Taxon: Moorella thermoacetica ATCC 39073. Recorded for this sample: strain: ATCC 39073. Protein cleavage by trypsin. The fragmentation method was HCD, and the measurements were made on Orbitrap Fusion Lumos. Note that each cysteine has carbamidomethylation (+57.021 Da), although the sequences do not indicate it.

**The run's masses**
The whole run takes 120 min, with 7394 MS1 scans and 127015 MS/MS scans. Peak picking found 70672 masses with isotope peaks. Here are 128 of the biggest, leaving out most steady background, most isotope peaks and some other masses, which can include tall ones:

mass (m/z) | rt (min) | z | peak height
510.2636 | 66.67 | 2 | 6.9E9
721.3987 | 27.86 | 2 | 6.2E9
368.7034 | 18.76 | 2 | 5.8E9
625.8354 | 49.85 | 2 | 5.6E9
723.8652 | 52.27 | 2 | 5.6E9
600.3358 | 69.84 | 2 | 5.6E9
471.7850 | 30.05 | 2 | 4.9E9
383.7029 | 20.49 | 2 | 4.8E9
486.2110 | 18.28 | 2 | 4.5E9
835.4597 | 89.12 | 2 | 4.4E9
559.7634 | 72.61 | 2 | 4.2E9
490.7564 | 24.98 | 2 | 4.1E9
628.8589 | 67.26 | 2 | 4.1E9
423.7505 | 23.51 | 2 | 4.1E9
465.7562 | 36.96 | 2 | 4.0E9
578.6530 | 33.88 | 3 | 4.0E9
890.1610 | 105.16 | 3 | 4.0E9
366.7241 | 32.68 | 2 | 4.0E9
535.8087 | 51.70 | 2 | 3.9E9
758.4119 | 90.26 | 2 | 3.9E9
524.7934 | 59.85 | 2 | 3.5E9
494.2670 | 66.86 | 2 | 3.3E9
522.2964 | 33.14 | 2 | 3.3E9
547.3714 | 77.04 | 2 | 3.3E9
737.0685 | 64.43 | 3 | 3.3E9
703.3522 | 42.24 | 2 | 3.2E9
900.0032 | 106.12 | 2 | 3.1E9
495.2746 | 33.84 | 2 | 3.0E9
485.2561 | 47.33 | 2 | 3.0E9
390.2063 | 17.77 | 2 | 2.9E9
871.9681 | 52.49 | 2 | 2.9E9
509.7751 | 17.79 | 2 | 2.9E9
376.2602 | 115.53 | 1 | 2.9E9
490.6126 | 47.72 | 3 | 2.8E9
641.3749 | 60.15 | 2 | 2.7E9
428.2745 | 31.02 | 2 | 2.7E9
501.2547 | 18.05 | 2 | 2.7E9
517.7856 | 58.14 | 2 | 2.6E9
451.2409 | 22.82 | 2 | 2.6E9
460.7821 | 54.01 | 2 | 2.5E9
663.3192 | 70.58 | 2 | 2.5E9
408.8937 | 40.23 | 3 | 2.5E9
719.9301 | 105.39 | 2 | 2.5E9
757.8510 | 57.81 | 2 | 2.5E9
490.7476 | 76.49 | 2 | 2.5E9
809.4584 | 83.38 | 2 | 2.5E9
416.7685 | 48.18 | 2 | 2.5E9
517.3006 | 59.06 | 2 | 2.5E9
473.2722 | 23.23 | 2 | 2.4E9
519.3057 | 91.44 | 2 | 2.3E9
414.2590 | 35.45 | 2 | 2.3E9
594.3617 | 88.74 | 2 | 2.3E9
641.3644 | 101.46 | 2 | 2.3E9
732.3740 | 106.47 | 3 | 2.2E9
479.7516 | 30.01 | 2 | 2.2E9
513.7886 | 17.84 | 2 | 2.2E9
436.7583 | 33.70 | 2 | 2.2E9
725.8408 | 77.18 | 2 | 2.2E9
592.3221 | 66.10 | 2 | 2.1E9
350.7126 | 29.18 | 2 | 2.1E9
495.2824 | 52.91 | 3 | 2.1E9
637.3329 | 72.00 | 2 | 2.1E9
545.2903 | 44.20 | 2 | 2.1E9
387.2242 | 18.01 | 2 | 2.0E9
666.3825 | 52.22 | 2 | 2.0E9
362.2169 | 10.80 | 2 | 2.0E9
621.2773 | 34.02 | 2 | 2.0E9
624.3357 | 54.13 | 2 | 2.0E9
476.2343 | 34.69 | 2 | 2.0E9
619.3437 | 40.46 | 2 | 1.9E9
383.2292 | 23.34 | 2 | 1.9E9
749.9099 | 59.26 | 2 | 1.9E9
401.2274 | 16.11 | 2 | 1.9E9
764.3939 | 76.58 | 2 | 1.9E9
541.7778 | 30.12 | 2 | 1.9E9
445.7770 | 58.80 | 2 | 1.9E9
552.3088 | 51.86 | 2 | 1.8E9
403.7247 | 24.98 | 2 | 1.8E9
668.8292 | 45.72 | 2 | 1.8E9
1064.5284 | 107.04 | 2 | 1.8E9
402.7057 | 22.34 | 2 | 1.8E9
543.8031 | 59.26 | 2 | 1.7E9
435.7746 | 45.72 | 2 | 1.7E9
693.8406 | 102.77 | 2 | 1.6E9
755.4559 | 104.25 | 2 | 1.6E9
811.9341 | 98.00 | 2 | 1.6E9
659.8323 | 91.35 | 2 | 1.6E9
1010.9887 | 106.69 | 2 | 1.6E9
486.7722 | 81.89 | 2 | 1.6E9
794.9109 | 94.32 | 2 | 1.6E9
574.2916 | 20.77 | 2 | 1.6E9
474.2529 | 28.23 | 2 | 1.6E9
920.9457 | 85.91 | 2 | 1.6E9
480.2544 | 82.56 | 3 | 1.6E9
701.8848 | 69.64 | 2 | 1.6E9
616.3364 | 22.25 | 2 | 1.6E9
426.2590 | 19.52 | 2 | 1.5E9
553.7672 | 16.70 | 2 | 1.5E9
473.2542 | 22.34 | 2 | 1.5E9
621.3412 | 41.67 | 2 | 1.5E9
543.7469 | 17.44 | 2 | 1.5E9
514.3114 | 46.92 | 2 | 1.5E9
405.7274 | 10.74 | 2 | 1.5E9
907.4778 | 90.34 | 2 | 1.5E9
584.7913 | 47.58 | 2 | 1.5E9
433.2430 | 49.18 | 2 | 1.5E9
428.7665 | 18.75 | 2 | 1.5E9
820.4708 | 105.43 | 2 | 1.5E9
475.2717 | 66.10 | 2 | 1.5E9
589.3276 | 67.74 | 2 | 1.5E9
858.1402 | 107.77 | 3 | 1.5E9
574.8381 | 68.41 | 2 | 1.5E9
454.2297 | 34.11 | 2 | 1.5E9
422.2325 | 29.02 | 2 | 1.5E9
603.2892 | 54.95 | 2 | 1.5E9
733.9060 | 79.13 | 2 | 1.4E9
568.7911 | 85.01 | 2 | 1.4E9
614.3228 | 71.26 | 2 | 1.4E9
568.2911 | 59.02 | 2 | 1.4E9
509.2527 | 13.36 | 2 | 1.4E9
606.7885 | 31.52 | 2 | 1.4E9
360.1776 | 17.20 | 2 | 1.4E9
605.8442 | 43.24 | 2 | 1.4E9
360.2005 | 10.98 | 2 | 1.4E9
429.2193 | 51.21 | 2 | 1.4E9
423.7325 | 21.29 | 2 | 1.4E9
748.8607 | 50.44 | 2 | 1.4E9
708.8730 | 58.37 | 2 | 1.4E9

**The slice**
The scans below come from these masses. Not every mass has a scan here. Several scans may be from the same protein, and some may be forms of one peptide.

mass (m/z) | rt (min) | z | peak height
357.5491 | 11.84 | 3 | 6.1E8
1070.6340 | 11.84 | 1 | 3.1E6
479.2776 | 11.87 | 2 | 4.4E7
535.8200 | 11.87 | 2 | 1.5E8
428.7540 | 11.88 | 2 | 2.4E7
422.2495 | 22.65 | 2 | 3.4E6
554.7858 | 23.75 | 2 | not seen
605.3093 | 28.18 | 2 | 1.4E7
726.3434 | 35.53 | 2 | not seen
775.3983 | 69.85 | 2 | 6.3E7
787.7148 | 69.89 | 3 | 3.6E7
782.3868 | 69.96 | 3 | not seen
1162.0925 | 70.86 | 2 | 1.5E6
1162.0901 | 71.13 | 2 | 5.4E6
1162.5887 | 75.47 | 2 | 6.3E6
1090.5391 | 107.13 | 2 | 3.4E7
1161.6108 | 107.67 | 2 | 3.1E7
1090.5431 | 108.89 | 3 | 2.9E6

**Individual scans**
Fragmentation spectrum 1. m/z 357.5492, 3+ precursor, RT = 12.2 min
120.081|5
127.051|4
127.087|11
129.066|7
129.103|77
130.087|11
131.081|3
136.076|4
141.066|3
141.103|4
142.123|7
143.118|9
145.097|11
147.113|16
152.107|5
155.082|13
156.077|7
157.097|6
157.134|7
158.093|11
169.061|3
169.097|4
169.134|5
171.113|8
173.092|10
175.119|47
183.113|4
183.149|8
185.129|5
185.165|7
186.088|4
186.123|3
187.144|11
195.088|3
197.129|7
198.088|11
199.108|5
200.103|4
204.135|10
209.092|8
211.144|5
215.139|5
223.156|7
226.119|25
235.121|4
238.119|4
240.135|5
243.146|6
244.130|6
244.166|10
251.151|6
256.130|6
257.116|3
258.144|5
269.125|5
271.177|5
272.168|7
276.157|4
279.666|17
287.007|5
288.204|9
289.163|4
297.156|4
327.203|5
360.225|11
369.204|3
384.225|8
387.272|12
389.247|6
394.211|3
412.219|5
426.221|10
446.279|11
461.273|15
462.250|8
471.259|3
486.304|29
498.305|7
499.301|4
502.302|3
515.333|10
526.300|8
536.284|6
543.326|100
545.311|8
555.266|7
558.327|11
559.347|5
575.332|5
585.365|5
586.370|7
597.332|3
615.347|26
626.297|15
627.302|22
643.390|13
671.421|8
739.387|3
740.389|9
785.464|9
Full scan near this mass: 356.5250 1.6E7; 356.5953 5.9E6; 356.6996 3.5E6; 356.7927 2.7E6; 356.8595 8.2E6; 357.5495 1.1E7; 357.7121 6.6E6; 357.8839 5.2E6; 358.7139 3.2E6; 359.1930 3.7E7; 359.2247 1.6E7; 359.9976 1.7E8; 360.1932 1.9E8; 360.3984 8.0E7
Assignments: y5 (543.326) | y1 (175.119) | y1-NH3 (158.093) | a2 (187.144) | y2 (288.204) | y7 (785.464) | KPGT internal (384.225) | y5-NH3 (526.300) | y6 (671.421) | b2-H2O (197.129) | y5++ (272.168) | PGT internal (256.130) | y3 (389.247) | b2 (215.139) | y2-NH3 (271.177) | PGT-H2O internal (238.119) | y3-H2O++ (186.123)
ID: LTANKPGTIR
How sure: secure, 99%
Probably mixed in: LGSALAEHNR, 3+, precursor 356.53. Ions: b2 (171.113) | b3 (258.144) | y2 (289.163) | y3 (426.221) | y4 (555.266) | y5 (626.297) | y6 (739.387)

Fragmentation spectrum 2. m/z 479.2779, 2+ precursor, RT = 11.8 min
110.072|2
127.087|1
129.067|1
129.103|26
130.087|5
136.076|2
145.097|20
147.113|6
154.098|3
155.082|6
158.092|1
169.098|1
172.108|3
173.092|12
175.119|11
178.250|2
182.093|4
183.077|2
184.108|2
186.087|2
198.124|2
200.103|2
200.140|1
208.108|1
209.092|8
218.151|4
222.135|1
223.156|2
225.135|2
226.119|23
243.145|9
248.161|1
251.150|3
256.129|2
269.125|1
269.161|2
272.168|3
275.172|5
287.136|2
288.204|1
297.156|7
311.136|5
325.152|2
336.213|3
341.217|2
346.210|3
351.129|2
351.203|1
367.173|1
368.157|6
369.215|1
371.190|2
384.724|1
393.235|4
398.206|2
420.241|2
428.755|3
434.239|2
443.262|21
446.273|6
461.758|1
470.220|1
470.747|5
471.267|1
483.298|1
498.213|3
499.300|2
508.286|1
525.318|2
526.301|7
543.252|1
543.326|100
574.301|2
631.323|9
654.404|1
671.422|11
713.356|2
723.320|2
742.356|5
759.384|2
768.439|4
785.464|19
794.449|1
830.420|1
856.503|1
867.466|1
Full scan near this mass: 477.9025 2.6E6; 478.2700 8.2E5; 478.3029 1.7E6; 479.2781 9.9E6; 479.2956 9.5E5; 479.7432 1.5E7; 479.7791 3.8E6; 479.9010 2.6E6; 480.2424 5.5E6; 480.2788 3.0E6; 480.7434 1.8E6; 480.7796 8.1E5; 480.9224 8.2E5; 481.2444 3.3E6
Compared with scan 1, the neutral mass is about 113.08 Da lighter. The two peak together, so the shorter may have broken off the longer in the ion source. Shared peaks include scan 1's y1, y2, y5, y5++, y6 and y7.
Assignments: y5 (543.326) | a2 (145.097) | y7 (785.464) | b2 (173.092) | y6 (671.422) | y1 (175.119) | NK internal (243.145) | y5-NH3 (526.301) | b2-H2O (155.082) | y4 (446.273) | y7-NH3 (768.439) | y7++ (393.235) | y8++ (428.755) | y6++ (336.213) | y5++ (272.168) | y5-H2O (525.318) | b3 (287.136) | PGT internal (256.129) | AN internal (186.087) | b4-NH3 (398.206) | y8-NH3++ (420.241) | y1-NH3 (158.092) | PGTI internal (369.215) | y8 (856.503) | y7-NH3++ (384.724) | y2 (288.204) | b3-H2O (269.125)
ID: TANKPGTIR
How sure: secure, 99%

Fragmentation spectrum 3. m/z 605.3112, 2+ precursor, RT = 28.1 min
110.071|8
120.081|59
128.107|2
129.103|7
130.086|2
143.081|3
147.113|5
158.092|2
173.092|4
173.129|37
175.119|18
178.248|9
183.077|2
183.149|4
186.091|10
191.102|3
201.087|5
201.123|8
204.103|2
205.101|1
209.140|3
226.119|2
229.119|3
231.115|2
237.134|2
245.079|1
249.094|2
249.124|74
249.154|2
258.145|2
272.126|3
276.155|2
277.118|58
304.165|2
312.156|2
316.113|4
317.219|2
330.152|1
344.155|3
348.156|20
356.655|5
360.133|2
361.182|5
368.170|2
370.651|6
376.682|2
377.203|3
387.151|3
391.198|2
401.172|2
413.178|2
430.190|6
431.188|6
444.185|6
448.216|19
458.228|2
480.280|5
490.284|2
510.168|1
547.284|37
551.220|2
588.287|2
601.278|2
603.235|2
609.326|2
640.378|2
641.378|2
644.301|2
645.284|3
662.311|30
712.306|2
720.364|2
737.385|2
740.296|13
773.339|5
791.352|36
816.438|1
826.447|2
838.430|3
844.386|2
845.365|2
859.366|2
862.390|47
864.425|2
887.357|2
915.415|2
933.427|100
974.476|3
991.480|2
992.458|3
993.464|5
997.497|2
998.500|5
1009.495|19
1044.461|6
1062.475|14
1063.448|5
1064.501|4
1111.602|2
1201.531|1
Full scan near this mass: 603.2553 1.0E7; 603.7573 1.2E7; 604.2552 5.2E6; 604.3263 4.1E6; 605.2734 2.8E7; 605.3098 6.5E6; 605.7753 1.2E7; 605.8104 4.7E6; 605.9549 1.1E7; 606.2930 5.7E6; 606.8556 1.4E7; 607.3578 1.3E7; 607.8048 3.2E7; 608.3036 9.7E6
Assignments: a2 (173.129) | y9 (1009.495) | b2 (201.123) | y1-H2O (129.103) | y4 (480.280) | y1 (147.113) | y7 (838.430) | b3 (258.145) | y6 (737.385) | y1-NH3 (130.086) | y9-H2O (991.480) | y3 (317.219) | y5 (609.326)
ID: TVGNTQEYGLK
How sure: probable, 90%

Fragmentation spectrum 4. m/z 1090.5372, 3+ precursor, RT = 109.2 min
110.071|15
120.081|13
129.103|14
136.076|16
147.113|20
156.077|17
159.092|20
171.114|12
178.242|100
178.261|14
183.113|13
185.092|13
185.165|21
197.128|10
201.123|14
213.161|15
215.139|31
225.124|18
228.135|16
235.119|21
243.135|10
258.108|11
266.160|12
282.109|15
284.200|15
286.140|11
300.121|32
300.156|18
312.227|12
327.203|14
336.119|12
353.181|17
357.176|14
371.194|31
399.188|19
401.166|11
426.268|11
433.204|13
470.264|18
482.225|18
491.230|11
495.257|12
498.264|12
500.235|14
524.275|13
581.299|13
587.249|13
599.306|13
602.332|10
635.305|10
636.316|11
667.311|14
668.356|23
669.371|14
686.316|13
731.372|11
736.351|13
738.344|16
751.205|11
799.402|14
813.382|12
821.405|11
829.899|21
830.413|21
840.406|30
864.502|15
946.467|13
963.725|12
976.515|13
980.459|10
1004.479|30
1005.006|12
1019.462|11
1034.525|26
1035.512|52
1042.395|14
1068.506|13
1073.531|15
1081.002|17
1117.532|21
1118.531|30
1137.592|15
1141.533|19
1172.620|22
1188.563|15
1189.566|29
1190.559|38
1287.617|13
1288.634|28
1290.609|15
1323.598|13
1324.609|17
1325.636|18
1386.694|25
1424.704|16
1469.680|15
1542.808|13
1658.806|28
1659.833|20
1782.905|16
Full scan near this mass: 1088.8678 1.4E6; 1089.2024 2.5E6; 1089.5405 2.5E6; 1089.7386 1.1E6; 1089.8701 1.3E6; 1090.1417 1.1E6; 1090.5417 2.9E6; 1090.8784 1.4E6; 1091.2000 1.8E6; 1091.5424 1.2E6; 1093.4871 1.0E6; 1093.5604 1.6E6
Assignments: y10 (1035.512) | a2 (185.165) | imm(W) (159.092) | y1 (147.113) | y26-H2O++ (1325.636) | y13 (1324.609) | y7 (738.344) | b10-H2O (1073.531) | b2 (213.161) | y6 (667.311) | y1-H2O (129.103) | b3 (327.203) | y4 (433.204) | imm(F) (120.081) | b6 (731.372) | b5 (602.332)
ID: VLNQFEVSSSIASVLGWQSSDPSIASFN[+0.9840]GNK
How sure: favoured, 70%
Other candidates: VLNQFEVSSSIASVLGWQSSDPSIASFNGN[+0.9840]K - outside chance, 20%; other - outside chance, 10%

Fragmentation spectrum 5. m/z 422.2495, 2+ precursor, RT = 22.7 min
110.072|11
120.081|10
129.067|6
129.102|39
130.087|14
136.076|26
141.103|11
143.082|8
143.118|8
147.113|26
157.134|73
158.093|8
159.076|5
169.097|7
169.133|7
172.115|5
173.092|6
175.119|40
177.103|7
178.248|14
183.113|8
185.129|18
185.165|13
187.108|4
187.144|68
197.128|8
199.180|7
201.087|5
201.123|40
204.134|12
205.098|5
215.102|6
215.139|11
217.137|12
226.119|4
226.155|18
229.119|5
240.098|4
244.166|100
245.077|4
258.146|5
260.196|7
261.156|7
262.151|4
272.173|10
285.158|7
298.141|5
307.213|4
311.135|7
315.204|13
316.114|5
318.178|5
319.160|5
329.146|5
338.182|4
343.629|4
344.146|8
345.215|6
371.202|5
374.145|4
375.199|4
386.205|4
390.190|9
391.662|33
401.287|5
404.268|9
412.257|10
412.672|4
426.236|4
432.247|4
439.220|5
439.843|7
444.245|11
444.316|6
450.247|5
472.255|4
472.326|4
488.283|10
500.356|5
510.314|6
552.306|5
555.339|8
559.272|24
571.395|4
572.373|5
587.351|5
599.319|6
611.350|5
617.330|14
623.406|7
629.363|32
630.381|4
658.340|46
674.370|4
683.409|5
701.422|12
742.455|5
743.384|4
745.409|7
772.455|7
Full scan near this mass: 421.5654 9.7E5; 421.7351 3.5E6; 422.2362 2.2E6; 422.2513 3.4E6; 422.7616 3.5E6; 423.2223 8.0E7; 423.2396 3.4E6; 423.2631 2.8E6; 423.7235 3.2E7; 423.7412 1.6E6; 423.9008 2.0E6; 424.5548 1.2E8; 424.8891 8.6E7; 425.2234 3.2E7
Assignments: y1-H2O (129.102) | y1 (147.113) | y1-NH3 (130.087) | y6 (701.422) | b2 (143.082) | y2 (260.196) | y7 (772.455) | y4 (444.316) | y5 (572.373) | y6-H2O (683.409)
ID: AAEQALLK
How sure: probable, 90%

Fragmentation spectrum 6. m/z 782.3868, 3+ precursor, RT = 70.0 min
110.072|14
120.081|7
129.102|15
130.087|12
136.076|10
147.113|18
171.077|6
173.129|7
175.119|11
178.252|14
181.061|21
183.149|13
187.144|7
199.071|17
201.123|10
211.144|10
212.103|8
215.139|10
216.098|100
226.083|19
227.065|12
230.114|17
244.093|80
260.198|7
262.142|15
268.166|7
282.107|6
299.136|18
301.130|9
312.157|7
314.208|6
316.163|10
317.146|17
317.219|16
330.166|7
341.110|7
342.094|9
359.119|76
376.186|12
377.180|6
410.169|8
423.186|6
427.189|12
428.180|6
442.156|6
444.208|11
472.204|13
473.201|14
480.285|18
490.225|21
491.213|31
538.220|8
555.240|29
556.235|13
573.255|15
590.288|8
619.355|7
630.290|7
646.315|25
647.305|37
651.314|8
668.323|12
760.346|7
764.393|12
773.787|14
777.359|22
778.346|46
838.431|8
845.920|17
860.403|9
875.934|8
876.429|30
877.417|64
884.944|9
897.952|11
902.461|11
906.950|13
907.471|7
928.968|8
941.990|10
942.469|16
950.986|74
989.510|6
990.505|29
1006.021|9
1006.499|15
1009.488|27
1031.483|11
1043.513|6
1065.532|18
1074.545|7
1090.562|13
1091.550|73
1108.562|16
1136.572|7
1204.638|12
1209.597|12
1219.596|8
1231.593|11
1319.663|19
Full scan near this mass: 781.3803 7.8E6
Assignments: none
ID: unassigned

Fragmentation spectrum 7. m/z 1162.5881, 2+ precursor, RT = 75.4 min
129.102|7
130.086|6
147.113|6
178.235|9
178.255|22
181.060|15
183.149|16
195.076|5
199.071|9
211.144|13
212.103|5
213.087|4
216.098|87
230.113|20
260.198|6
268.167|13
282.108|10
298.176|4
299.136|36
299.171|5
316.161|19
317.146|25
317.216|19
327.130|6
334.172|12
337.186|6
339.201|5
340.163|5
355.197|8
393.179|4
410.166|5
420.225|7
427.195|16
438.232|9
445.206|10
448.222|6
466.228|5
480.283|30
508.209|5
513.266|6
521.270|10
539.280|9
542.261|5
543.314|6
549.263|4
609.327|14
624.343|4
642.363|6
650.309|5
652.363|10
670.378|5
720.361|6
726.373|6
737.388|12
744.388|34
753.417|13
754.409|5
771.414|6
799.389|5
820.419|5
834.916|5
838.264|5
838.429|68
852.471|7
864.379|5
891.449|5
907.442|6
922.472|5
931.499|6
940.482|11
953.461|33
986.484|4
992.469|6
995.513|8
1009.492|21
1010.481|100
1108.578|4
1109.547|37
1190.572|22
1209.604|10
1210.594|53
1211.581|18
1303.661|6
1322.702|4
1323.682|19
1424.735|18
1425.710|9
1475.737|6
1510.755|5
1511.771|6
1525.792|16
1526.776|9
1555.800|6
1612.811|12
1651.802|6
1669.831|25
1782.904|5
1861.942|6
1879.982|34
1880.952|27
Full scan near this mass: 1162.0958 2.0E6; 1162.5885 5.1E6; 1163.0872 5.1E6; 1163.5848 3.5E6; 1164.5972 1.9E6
Relative to scan 3, this peptide measures about 1114.55 Da heavier. Shared peaks include scan 3's y1, y3, y4, y5, y6 and y7.
Assignments: y9 (1010.481) | b2 (216.098) | y7 (838.429) | y11 (1210.594) | y10 (1109.547) | b3-H2O (299.136) | y18 (1879.982) | y8 (953.461) | y4 (480.283) | b3 (317.146) | y16 (1669.831) | QT internal (230.113) | y3 (317.216) | y12 (1323.682) | y13 (1424.735) | b4-H2O (427.195) | y14 (1525.792) | PL-CO internal (183.149) | y5 (609.327) | PL internal (211.144) | PLG internal (268.167) | y15 (1612.811) | y6 (737.388) | y18++ (940.482) | b4 (445.206) | b2-NH3 (199.071) | PLGS internal (355.197) | y19-H2O++ (995.513) | y1-H2O (129.102) | y9-H2O (992.469) | y18-H2O (1861.942) | y1-NH3 (130.086) | y1 (147.113) | y16-H2O (1651.802) | y6-NH3 (720.361) | y2 (260.198) | y17 (1782.904) | QT-H2O internal (212.103) | b5 (542.261) | QPL internal (339.201) | y7-H2O (820.419) | b8 (799.389)
ID: SQTQPLGSTTLTVGN[+0.9840]TQEYGLK
How sure: secure, 99%

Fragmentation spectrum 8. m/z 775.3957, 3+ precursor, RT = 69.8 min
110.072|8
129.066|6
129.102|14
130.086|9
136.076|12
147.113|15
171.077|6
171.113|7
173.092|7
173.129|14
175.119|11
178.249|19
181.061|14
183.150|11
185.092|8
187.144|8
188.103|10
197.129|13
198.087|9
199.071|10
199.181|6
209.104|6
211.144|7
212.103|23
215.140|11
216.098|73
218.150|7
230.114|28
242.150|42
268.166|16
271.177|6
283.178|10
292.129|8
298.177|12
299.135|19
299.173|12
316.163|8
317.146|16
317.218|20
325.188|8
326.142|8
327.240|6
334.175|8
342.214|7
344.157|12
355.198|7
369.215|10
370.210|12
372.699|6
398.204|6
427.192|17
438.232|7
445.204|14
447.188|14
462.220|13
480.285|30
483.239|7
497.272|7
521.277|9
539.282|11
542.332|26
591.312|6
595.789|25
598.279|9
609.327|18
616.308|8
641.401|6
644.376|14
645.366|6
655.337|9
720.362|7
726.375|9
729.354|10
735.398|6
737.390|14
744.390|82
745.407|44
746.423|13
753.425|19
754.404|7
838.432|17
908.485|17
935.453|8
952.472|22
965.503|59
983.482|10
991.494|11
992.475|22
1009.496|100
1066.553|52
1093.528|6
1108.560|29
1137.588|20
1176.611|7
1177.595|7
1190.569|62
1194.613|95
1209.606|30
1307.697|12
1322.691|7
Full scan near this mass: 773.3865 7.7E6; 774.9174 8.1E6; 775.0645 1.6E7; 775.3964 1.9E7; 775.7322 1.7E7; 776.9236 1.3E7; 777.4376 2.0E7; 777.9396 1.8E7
Assignments: y9 (1009.496) | b2 (216.098) | y11 (1209.606) | y4 (480.285) | y10 (1108.560) | y9-NH3 (992.475) | y8 (952.472) | y3 (317.218) | b3-H2O (299.135) | y5 (609.327) | y7 (838.432) | b4-H2O (427.192) | PLG internal (268.166) | b3 (317.146) | y1 (147.113) | b4 (445.204) | y1-H2O (129.102) | y6 (737.390) | NTQ internal (344.157) | imm(Y) (136.076) | y9-H2O (991.494) | a2 (188.103) | b2-NH3 (199.071) | b10-H2O (983.482) | b6 (655.337) | y1-NH3 (130.086) | b2-H2O (198.087) | YGL internal (334.175) | y8-NH3 (935.453) | y6-NH3 (720.362) | y12 (1322.691) | PLGS internal (355.198) | y5-H2O (591.312)
ID: SQTQPLGSTTLTVGNTQEYGLK picked at isotope +1
How sure: secure, 99%

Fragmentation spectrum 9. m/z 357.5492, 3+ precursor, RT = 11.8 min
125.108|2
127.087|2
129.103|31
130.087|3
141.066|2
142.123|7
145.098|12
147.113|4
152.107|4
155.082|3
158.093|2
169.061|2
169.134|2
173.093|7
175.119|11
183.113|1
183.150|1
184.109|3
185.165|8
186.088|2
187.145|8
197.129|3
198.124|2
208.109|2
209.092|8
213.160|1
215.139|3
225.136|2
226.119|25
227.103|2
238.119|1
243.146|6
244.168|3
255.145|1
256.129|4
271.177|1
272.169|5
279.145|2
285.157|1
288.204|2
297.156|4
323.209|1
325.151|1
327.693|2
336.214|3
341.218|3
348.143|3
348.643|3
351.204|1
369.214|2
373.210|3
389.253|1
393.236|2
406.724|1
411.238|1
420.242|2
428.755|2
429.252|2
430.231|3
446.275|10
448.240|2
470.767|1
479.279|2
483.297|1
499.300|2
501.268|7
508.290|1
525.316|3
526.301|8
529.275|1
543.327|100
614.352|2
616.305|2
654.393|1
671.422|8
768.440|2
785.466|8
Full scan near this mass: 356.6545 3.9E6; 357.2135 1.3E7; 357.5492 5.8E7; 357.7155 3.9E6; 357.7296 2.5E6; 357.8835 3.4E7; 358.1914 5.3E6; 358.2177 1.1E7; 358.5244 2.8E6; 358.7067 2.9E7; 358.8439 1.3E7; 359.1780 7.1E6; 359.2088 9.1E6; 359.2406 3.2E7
Same precursor as scan 1 and at about the same time. The peaks in common include scan 1's b2, y1, y2, y3, y5, y5++, y6 and y7.
Assignments: y5 (543.327) | TA-CO internal (145.098) | y1 (175.119) | y4 (446.275) | a2 (187.145) | y6 (671.422) | y5-NH3 (526.301) | y7 (785.466) | TA internal (173.093) | NK internal (243.146) | y5++ (272.169) | PGT internal (256.129) | b2 (215.139) | PG internal (155.082) | y5-H2O (525.316) | b2-H2O (197.129) | y6++ (336.214) | AN internal (186.088) | y1-NH3 (158.093) | y7-NH3 (768.440) | y9++ (479.279) | PGTI internal (369.214) | y2 (288.204) | y8-NH3++ (420.242) | y4-NH3 (429.252) | y8++ (428.755) | PG-CO internal (127.087) | y7++ (393.236) | ANKP internal (411.238) | y2-NH3 (271.177) | y3 (389.253) | PGT-H2O internal (238.119) | y9-NH3++ (470.767) | y6-NH3 (654.393)
ID: LTANKPGTIR
How sure: secure, 99%

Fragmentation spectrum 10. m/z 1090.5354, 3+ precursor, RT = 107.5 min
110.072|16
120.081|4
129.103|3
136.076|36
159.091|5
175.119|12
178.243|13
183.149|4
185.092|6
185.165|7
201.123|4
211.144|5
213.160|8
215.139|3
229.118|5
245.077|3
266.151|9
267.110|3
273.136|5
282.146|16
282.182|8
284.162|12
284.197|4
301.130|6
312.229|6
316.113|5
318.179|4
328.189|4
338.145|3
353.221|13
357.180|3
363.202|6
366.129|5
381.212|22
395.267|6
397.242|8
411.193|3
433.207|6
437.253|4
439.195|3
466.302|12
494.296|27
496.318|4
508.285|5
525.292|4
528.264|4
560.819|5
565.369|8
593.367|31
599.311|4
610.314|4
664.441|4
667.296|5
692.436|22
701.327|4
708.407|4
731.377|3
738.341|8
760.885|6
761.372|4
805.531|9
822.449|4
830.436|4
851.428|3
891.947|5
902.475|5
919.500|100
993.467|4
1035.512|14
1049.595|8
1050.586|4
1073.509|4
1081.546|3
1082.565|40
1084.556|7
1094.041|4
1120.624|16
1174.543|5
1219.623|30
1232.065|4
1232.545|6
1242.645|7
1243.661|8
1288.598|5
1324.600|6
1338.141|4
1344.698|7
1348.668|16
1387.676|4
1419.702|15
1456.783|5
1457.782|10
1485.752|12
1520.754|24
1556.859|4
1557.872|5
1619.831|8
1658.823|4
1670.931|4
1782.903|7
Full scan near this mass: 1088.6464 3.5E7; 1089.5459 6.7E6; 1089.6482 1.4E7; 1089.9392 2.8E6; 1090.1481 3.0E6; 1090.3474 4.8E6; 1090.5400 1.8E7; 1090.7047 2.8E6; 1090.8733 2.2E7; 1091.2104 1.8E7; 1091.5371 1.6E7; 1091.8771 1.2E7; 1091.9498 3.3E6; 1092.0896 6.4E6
Assignments: y10 (1035.512) | b2 (213.160) | y7 (738.341) | a2 (185.165) | b13-H2O (1344.698) | y4 (433.207) | y13 (1324.600) | imm(W) (159.091) | y6 (667.296) | imm(F) (120.081) | y3 (318.179) | b4-H2O (437.253) | b7 (830.436) | y1-H2O (129.103) | b6 (731.377) | y8 (851.428)
ID: VLNQFEVSSSIASVLGWQSSDPSIASFN[+0.9840]GNK
How sure: uncertain, 45%
Other candidates: other - uncertain, 55%

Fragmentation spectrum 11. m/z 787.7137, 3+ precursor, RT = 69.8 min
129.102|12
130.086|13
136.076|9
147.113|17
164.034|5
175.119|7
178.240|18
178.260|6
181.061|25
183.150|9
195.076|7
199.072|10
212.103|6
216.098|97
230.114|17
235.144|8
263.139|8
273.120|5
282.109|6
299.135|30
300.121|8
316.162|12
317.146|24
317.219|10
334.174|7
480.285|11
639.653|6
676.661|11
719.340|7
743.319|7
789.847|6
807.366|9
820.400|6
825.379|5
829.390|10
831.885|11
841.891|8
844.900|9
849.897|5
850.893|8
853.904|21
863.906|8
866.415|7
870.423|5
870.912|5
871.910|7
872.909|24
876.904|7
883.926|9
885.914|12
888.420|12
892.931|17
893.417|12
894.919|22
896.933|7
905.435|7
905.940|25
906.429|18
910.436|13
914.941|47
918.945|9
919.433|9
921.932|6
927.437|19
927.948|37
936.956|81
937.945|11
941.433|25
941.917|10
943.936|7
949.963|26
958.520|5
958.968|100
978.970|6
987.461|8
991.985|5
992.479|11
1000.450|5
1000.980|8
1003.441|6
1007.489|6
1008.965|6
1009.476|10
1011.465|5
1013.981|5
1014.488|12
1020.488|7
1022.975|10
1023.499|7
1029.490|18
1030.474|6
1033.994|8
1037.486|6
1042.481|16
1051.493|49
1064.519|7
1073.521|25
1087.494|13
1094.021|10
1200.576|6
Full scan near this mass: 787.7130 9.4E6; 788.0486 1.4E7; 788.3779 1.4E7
Assignments: y18++ (958.968) | b2 (216.098) | b3-H2O (299.135) | y18-H2O++ (949.963) | y20++ (1073.521) | b3 (317.146) | y16++ (853.904) | y1 (147.113) | y17++ (910.436) | y1-NH3 (130.086) | y1-H2O (129.102) | y19-NH3++ (1014.488) | y4 (480.285) | b2-NH3 (199.072) | y3 (317.219) | imm(Y) (136.076) | y16-H2O++ (844.900) | b3-NH3 (300.121) | y20-H2O++ (1064.519) | YGL internal (334.174) | GNT internal (273.120)
ID: SQTQPLGSTTLTVGNTQEYGLK with a calcium ion in place of two protons (+37.947 Da) (unlocalised)
How sure: uncertain, 40%
Other candidates: other - uncertain, 60%

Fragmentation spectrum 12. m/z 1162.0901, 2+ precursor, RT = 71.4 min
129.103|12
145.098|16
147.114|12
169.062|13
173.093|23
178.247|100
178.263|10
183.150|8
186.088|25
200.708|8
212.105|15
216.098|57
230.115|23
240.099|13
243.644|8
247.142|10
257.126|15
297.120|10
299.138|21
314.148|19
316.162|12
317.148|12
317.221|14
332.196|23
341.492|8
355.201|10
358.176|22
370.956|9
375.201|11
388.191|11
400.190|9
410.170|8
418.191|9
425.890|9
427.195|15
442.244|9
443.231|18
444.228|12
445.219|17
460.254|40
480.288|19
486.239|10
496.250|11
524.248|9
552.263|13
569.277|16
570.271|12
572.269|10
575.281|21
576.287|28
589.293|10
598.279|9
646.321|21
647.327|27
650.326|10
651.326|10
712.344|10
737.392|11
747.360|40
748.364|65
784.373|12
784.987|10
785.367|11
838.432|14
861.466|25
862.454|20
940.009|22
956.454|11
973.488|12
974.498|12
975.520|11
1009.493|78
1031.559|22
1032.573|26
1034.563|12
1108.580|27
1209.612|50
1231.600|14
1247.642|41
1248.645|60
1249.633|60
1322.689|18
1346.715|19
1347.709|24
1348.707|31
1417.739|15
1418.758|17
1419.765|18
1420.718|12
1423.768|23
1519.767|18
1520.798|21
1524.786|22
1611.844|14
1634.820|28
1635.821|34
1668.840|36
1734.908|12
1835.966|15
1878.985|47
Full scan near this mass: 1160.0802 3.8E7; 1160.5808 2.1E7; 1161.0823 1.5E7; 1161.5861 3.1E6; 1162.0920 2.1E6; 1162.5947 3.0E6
Against scan 7, the neutral mass is about 1.00 Da lighter. Shared peaks include that scan's b2, b3, y1, y3, y4, y6 and y7. Moved by the same mass: scan 7's y9 to 1009.493, y11 to 1209.612, y12 to 1322.689, y13 to 1423.768, y14 to 1524.786.
Assignments: y9 (1009.493) | b2 (216.098) | y11 (1209.612) | y18 (1878.985) | y16 (1668.840) | y10 (1108.580) | y13 (1423.768) | y14 (1524.786) | QTQ internal (358.176) | y18++ (940.009) | b3-H2O (299.138) | y4 (480.288) | y12 (1322.689) | b4-H2O (427.195) | y7 (838.432) | y3 (317.221) | y15 (1611.844) | y1 (147.114) | y1-H2O (129.103) | b3 (317.148) | y6 (737.392) | PLGS internal (355.201) | b5-H2O (524.248)
ID: SQTQPLGSTTLTVGNTQEYGLK
How sure: secure, 99%

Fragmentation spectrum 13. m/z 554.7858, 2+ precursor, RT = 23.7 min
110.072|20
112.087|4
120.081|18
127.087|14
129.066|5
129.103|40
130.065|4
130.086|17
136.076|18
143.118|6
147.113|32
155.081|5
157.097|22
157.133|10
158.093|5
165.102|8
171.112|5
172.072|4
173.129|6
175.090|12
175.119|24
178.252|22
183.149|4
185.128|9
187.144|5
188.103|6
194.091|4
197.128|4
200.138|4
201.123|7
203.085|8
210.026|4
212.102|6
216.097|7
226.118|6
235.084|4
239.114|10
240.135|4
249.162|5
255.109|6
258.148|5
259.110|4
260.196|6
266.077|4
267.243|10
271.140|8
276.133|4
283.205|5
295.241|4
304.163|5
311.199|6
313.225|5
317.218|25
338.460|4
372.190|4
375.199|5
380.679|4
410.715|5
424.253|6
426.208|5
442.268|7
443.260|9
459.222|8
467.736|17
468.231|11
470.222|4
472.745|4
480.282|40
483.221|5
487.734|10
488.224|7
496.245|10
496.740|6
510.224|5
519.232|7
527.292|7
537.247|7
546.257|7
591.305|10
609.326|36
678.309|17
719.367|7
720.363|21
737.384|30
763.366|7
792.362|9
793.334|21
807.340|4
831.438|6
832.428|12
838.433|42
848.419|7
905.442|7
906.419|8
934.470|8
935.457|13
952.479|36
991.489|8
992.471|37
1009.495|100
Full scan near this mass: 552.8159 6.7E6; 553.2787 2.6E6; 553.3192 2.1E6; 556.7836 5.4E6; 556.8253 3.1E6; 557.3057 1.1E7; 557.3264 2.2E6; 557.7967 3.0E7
Against scan 3, the neutral mass is about 101.05 Da lighter. The peaks in common include scan 3's y1, y3, y4, y5, y6, y7 and y9. Moved by the same mass: that scan's b3 to 157.097 (b2 here).
Assignments: y9 (1009.495) | y7 (838.433) | a2 (129.103) | y4 (480.282) | y9-NH3 (992.471) | y5 (609.326) | y8 (952.479) | y1 (147.113) | y6 (737.384) | y3 (317.218) | b2 (157.097) | y6-NH3 (720.363) | imm(Y) (136.076) | y1-NH3 (130.086) | y8-H2O++ (467.736) | y8-NH3++ (468.231) | y9-H2O++ (496.245) | b3 (271.140) | y9-H2O (991.489) | y8-H2O (934.470) | y6-H2O (719.367) | NT internal (216.097) | y2 (260.196) | NT-CO internal (188.103) | GL-CO internal (143.118) | y9-NH3++ (496.740) | y7-H2O++ (410.715) | GL internal (171.112) | b5-NH3 (483.221) | b4 (372.190) | GN internal (172.072)
ID: VGNTQEYGLK
How sure: secure, 99%

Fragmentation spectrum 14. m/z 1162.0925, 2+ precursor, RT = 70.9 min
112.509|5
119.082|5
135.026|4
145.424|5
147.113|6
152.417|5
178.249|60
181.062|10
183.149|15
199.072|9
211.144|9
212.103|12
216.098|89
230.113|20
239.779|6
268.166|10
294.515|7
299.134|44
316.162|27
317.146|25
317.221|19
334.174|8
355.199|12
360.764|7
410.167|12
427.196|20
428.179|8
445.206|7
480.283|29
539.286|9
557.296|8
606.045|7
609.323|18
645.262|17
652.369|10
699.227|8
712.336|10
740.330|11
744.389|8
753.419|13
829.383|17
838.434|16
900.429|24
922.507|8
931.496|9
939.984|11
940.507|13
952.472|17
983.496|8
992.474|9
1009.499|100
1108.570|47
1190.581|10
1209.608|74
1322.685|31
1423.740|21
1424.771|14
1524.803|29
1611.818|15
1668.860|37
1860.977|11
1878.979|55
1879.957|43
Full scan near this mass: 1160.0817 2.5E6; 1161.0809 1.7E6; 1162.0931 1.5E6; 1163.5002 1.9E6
The same precursor as scan 12. Recurring here: that scan's y10, y11, y12, y13, y14, y15, y16 and y18.
Assignments: y9 (1009.499) | b2 (216.098) | y11 (1209.608) | y18 (1878.979) | y10 (1108.570) | b3-H2O (299.134) | y16 (1668.860) | y12 (1322.685) | y4 (480.283) | y14 (1524.803) | b3 (317.146) | b9 (900.429) | y13 (1423.740) | b4-H2O (427.196) | QT internal (230.113) | y3 (317.221) | y5 (609.323) | y8 (952.472) | y7 (838.434) | y15 (1611.818) | PL-CO internal (183.149) | QT-H2O internal (212.103) | PLGS internal (355.199) | y18-H2O (1860.977) | y18++ (939.984) | PLG internal (268.166) | PL internal (211.144) | y9-NH3 (992.474) | b2-NH3 (199.072) | y18-NH3++ (931.496) | YGL internal (334.174) | b10-H2O (983.496) | b4-NH3 (428.179) | PLGSTT internal (557.296) | b4 (445.206) | y1 (147.113)
ID: SQTQPLGSTTLTVGNTQEYGLK
How sure: secure, 99%

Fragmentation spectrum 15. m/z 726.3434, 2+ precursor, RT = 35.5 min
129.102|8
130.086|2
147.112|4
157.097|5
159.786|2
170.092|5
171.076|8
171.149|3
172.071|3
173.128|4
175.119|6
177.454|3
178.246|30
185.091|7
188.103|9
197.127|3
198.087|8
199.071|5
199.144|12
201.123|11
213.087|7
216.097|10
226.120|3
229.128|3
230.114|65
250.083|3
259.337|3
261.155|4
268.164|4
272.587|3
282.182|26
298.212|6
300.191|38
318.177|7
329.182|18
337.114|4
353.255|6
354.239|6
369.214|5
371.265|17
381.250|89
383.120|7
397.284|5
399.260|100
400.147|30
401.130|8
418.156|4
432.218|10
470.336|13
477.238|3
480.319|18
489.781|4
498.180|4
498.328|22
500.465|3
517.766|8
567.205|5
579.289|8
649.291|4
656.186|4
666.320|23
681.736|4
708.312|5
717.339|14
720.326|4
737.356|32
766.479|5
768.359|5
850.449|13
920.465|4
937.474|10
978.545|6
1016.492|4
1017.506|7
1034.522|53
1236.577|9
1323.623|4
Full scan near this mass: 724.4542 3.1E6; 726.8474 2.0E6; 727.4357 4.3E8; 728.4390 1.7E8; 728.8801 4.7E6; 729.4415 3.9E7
Assignments: y10 (1034.522) | y7 (737.356) | b4-H2O (400.147) | y6 (666.320) | p-H2O++ (717.339) | y8 (850.449) | y9 (937.474) | b2 (216.097) | y4 (432.218) | y12 (1236.577) | a2 (188.103) | y5 (579.289) | b4-NH3 (401.130) | y10++ (517.766) | y1-H2O (129.102) | b2-H2O (198.087) | y3 (318.177) | y10-NH3 (1017.506) | b8-H2O (768.359) | PSIA internal (369.214) | b2-NH3 (199.071) | y13 (1323.623) | y1 (147.112) | y7-NH3 (720.326) | y6-NH3 (649.291) | b4 (418.156) | b5-NH3 (498.180) | y2 (261.155) | y1-NH3 (130.086)
ID: QSSDPSIASFNGNK
How sure: secure, 99%

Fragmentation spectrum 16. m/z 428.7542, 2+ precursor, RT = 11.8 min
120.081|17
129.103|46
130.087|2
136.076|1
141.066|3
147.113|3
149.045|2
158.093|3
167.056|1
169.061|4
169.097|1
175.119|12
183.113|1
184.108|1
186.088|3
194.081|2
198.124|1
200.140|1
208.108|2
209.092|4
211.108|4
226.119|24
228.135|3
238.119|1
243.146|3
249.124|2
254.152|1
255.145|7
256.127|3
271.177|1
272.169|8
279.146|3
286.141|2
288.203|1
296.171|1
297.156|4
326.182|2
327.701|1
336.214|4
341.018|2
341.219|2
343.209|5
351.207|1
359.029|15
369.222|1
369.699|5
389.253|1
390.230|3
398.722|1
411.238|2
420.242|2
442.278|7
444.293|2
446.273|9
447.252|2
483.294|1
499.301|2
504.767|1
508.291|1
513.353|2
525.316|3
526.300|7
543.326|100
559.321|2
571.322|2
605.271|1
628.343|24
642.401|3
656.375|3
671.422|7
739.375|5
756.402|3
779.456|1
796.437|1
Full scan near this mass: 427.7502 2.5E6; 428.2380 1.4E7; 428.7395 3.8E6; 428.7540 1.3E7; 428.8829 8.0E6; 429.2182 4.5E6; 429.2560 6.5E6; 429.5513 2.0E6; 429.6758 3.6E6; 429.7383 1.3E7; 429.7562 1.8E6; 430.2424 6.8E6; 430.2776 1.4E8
Compared with scan 2, this peptide measures about 101.05 Da lighter. The two peak together, so the shorter may have broken off the longer in the ion source. Shared peaks include that scan's y1, y2, y4, y5, y5++, y6 and y6++. Moved by the same mass: scan 2's b3 to 186.088 (b2 here).
Assignments: y5 (543.326) | b5-NH3++ (226.119) | y1 (175.119) | y4 (446.273) | y5++ (272.169) | y6 (671.422) | y5-NH3 (526.300) | b3-NH3 (297.156) | y6++ (336.214) | b2-NH3 (169.061) | b2 (186.088) | NK internal (243.146) | y5-H2O (525.316) | a2 (158.093) | b4 (411.238) | p-NH3++ (420.242) | y6-NH3++ (327.701) | y2-NH3 (271.177) | y2 (288.203) | b3-H2O (296.171) | y3 (389.253)
ID: ANKPGTIR
How sure: secure, 99%

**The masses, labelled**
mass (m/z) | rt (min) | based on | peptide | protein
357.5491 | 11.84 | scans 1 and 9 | LTANKPGTIR | SLH domain-containing protein (Q2RM16)
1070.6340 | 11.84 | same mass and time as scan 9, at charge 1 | LTANKPGTIR | SLH domain-containing protein (Q2RM16)
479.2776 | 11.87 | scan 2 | TANKPGTIR | SLH domain-containing protein (Q2RM16)
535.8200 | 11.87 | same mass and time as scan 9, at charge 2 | LTANKPGTIR | SLH domain-containing protein (Q2RM16)
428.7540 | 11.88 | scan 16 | ANKPGTIR | SLH domain-containing protein (Q2RM16)
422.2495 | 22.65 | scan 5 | AAEQALLK | SLH domain-containing protein (Q2RM16)
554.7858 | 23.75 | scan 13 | VGNTQEYGLK | SLH domain-containing protein (Q2RM16)
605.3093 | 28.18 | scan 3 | TVGNTQEYGLK | SLH domain-containing protein (Q2RM16)
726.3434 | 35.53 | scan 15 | QSSDPSIASFNGNK | SLH domain-containing protein (Q2RM16)
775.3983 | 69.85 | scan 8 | SQTQPLGSTTLTVGNTQEYGLK picked at isotope +1 | SLH domain-containing protein (Q2RM16)
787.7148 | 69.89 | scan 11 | SQTQPLGSTTLTVGNTQEYGLK plus a calcium ion in place of two protons (+37.947 Da), site not determined (only a guess) | SLH domain-containing protein (Q2RM16), if the peptide is right
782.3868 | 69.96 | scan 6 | unknown | -
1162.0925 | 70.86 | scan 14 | SQTQPLGSTTLTVGNTQEYGLK | SLH domain-containing protein (Q2RM16)
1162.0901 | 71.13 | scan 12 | SQTQPLGSTTLTVGNTQEYGLK | SLH domain-containing protein (Q2RM16)
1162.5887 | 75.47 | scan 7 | SQTQPLGSTTLTVGN[+0.9840]TQEYGLK | SLH domain-containing protein (Q2RM16)
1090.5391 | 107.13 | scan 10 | VLNQFEVSSSIASVLGWQSSDPSIASFN[+0.9840]GNK (only a guess) | SLH domain-containing protein (Q2RM16), if the peptide is right
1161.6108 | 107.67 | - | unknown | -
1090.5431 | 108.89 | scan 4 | VLNQFEVSSSIASVLGWQSSDPSIASFN[+0.9840]GNK (site uncertain) | SLH domain-containing protein (Q2RM16)

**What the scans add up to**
- Scans 1, 2, 3, 4, 5, 7, 8, 9, 12, 13, 14, 15 and 16: 9 peptides of SLH domain-containing protein (Moth_0188, Q2RM16). These scans cover residues 234-241 and 246-308 of its 756 residues. Scans 10 and 11 may belong here too.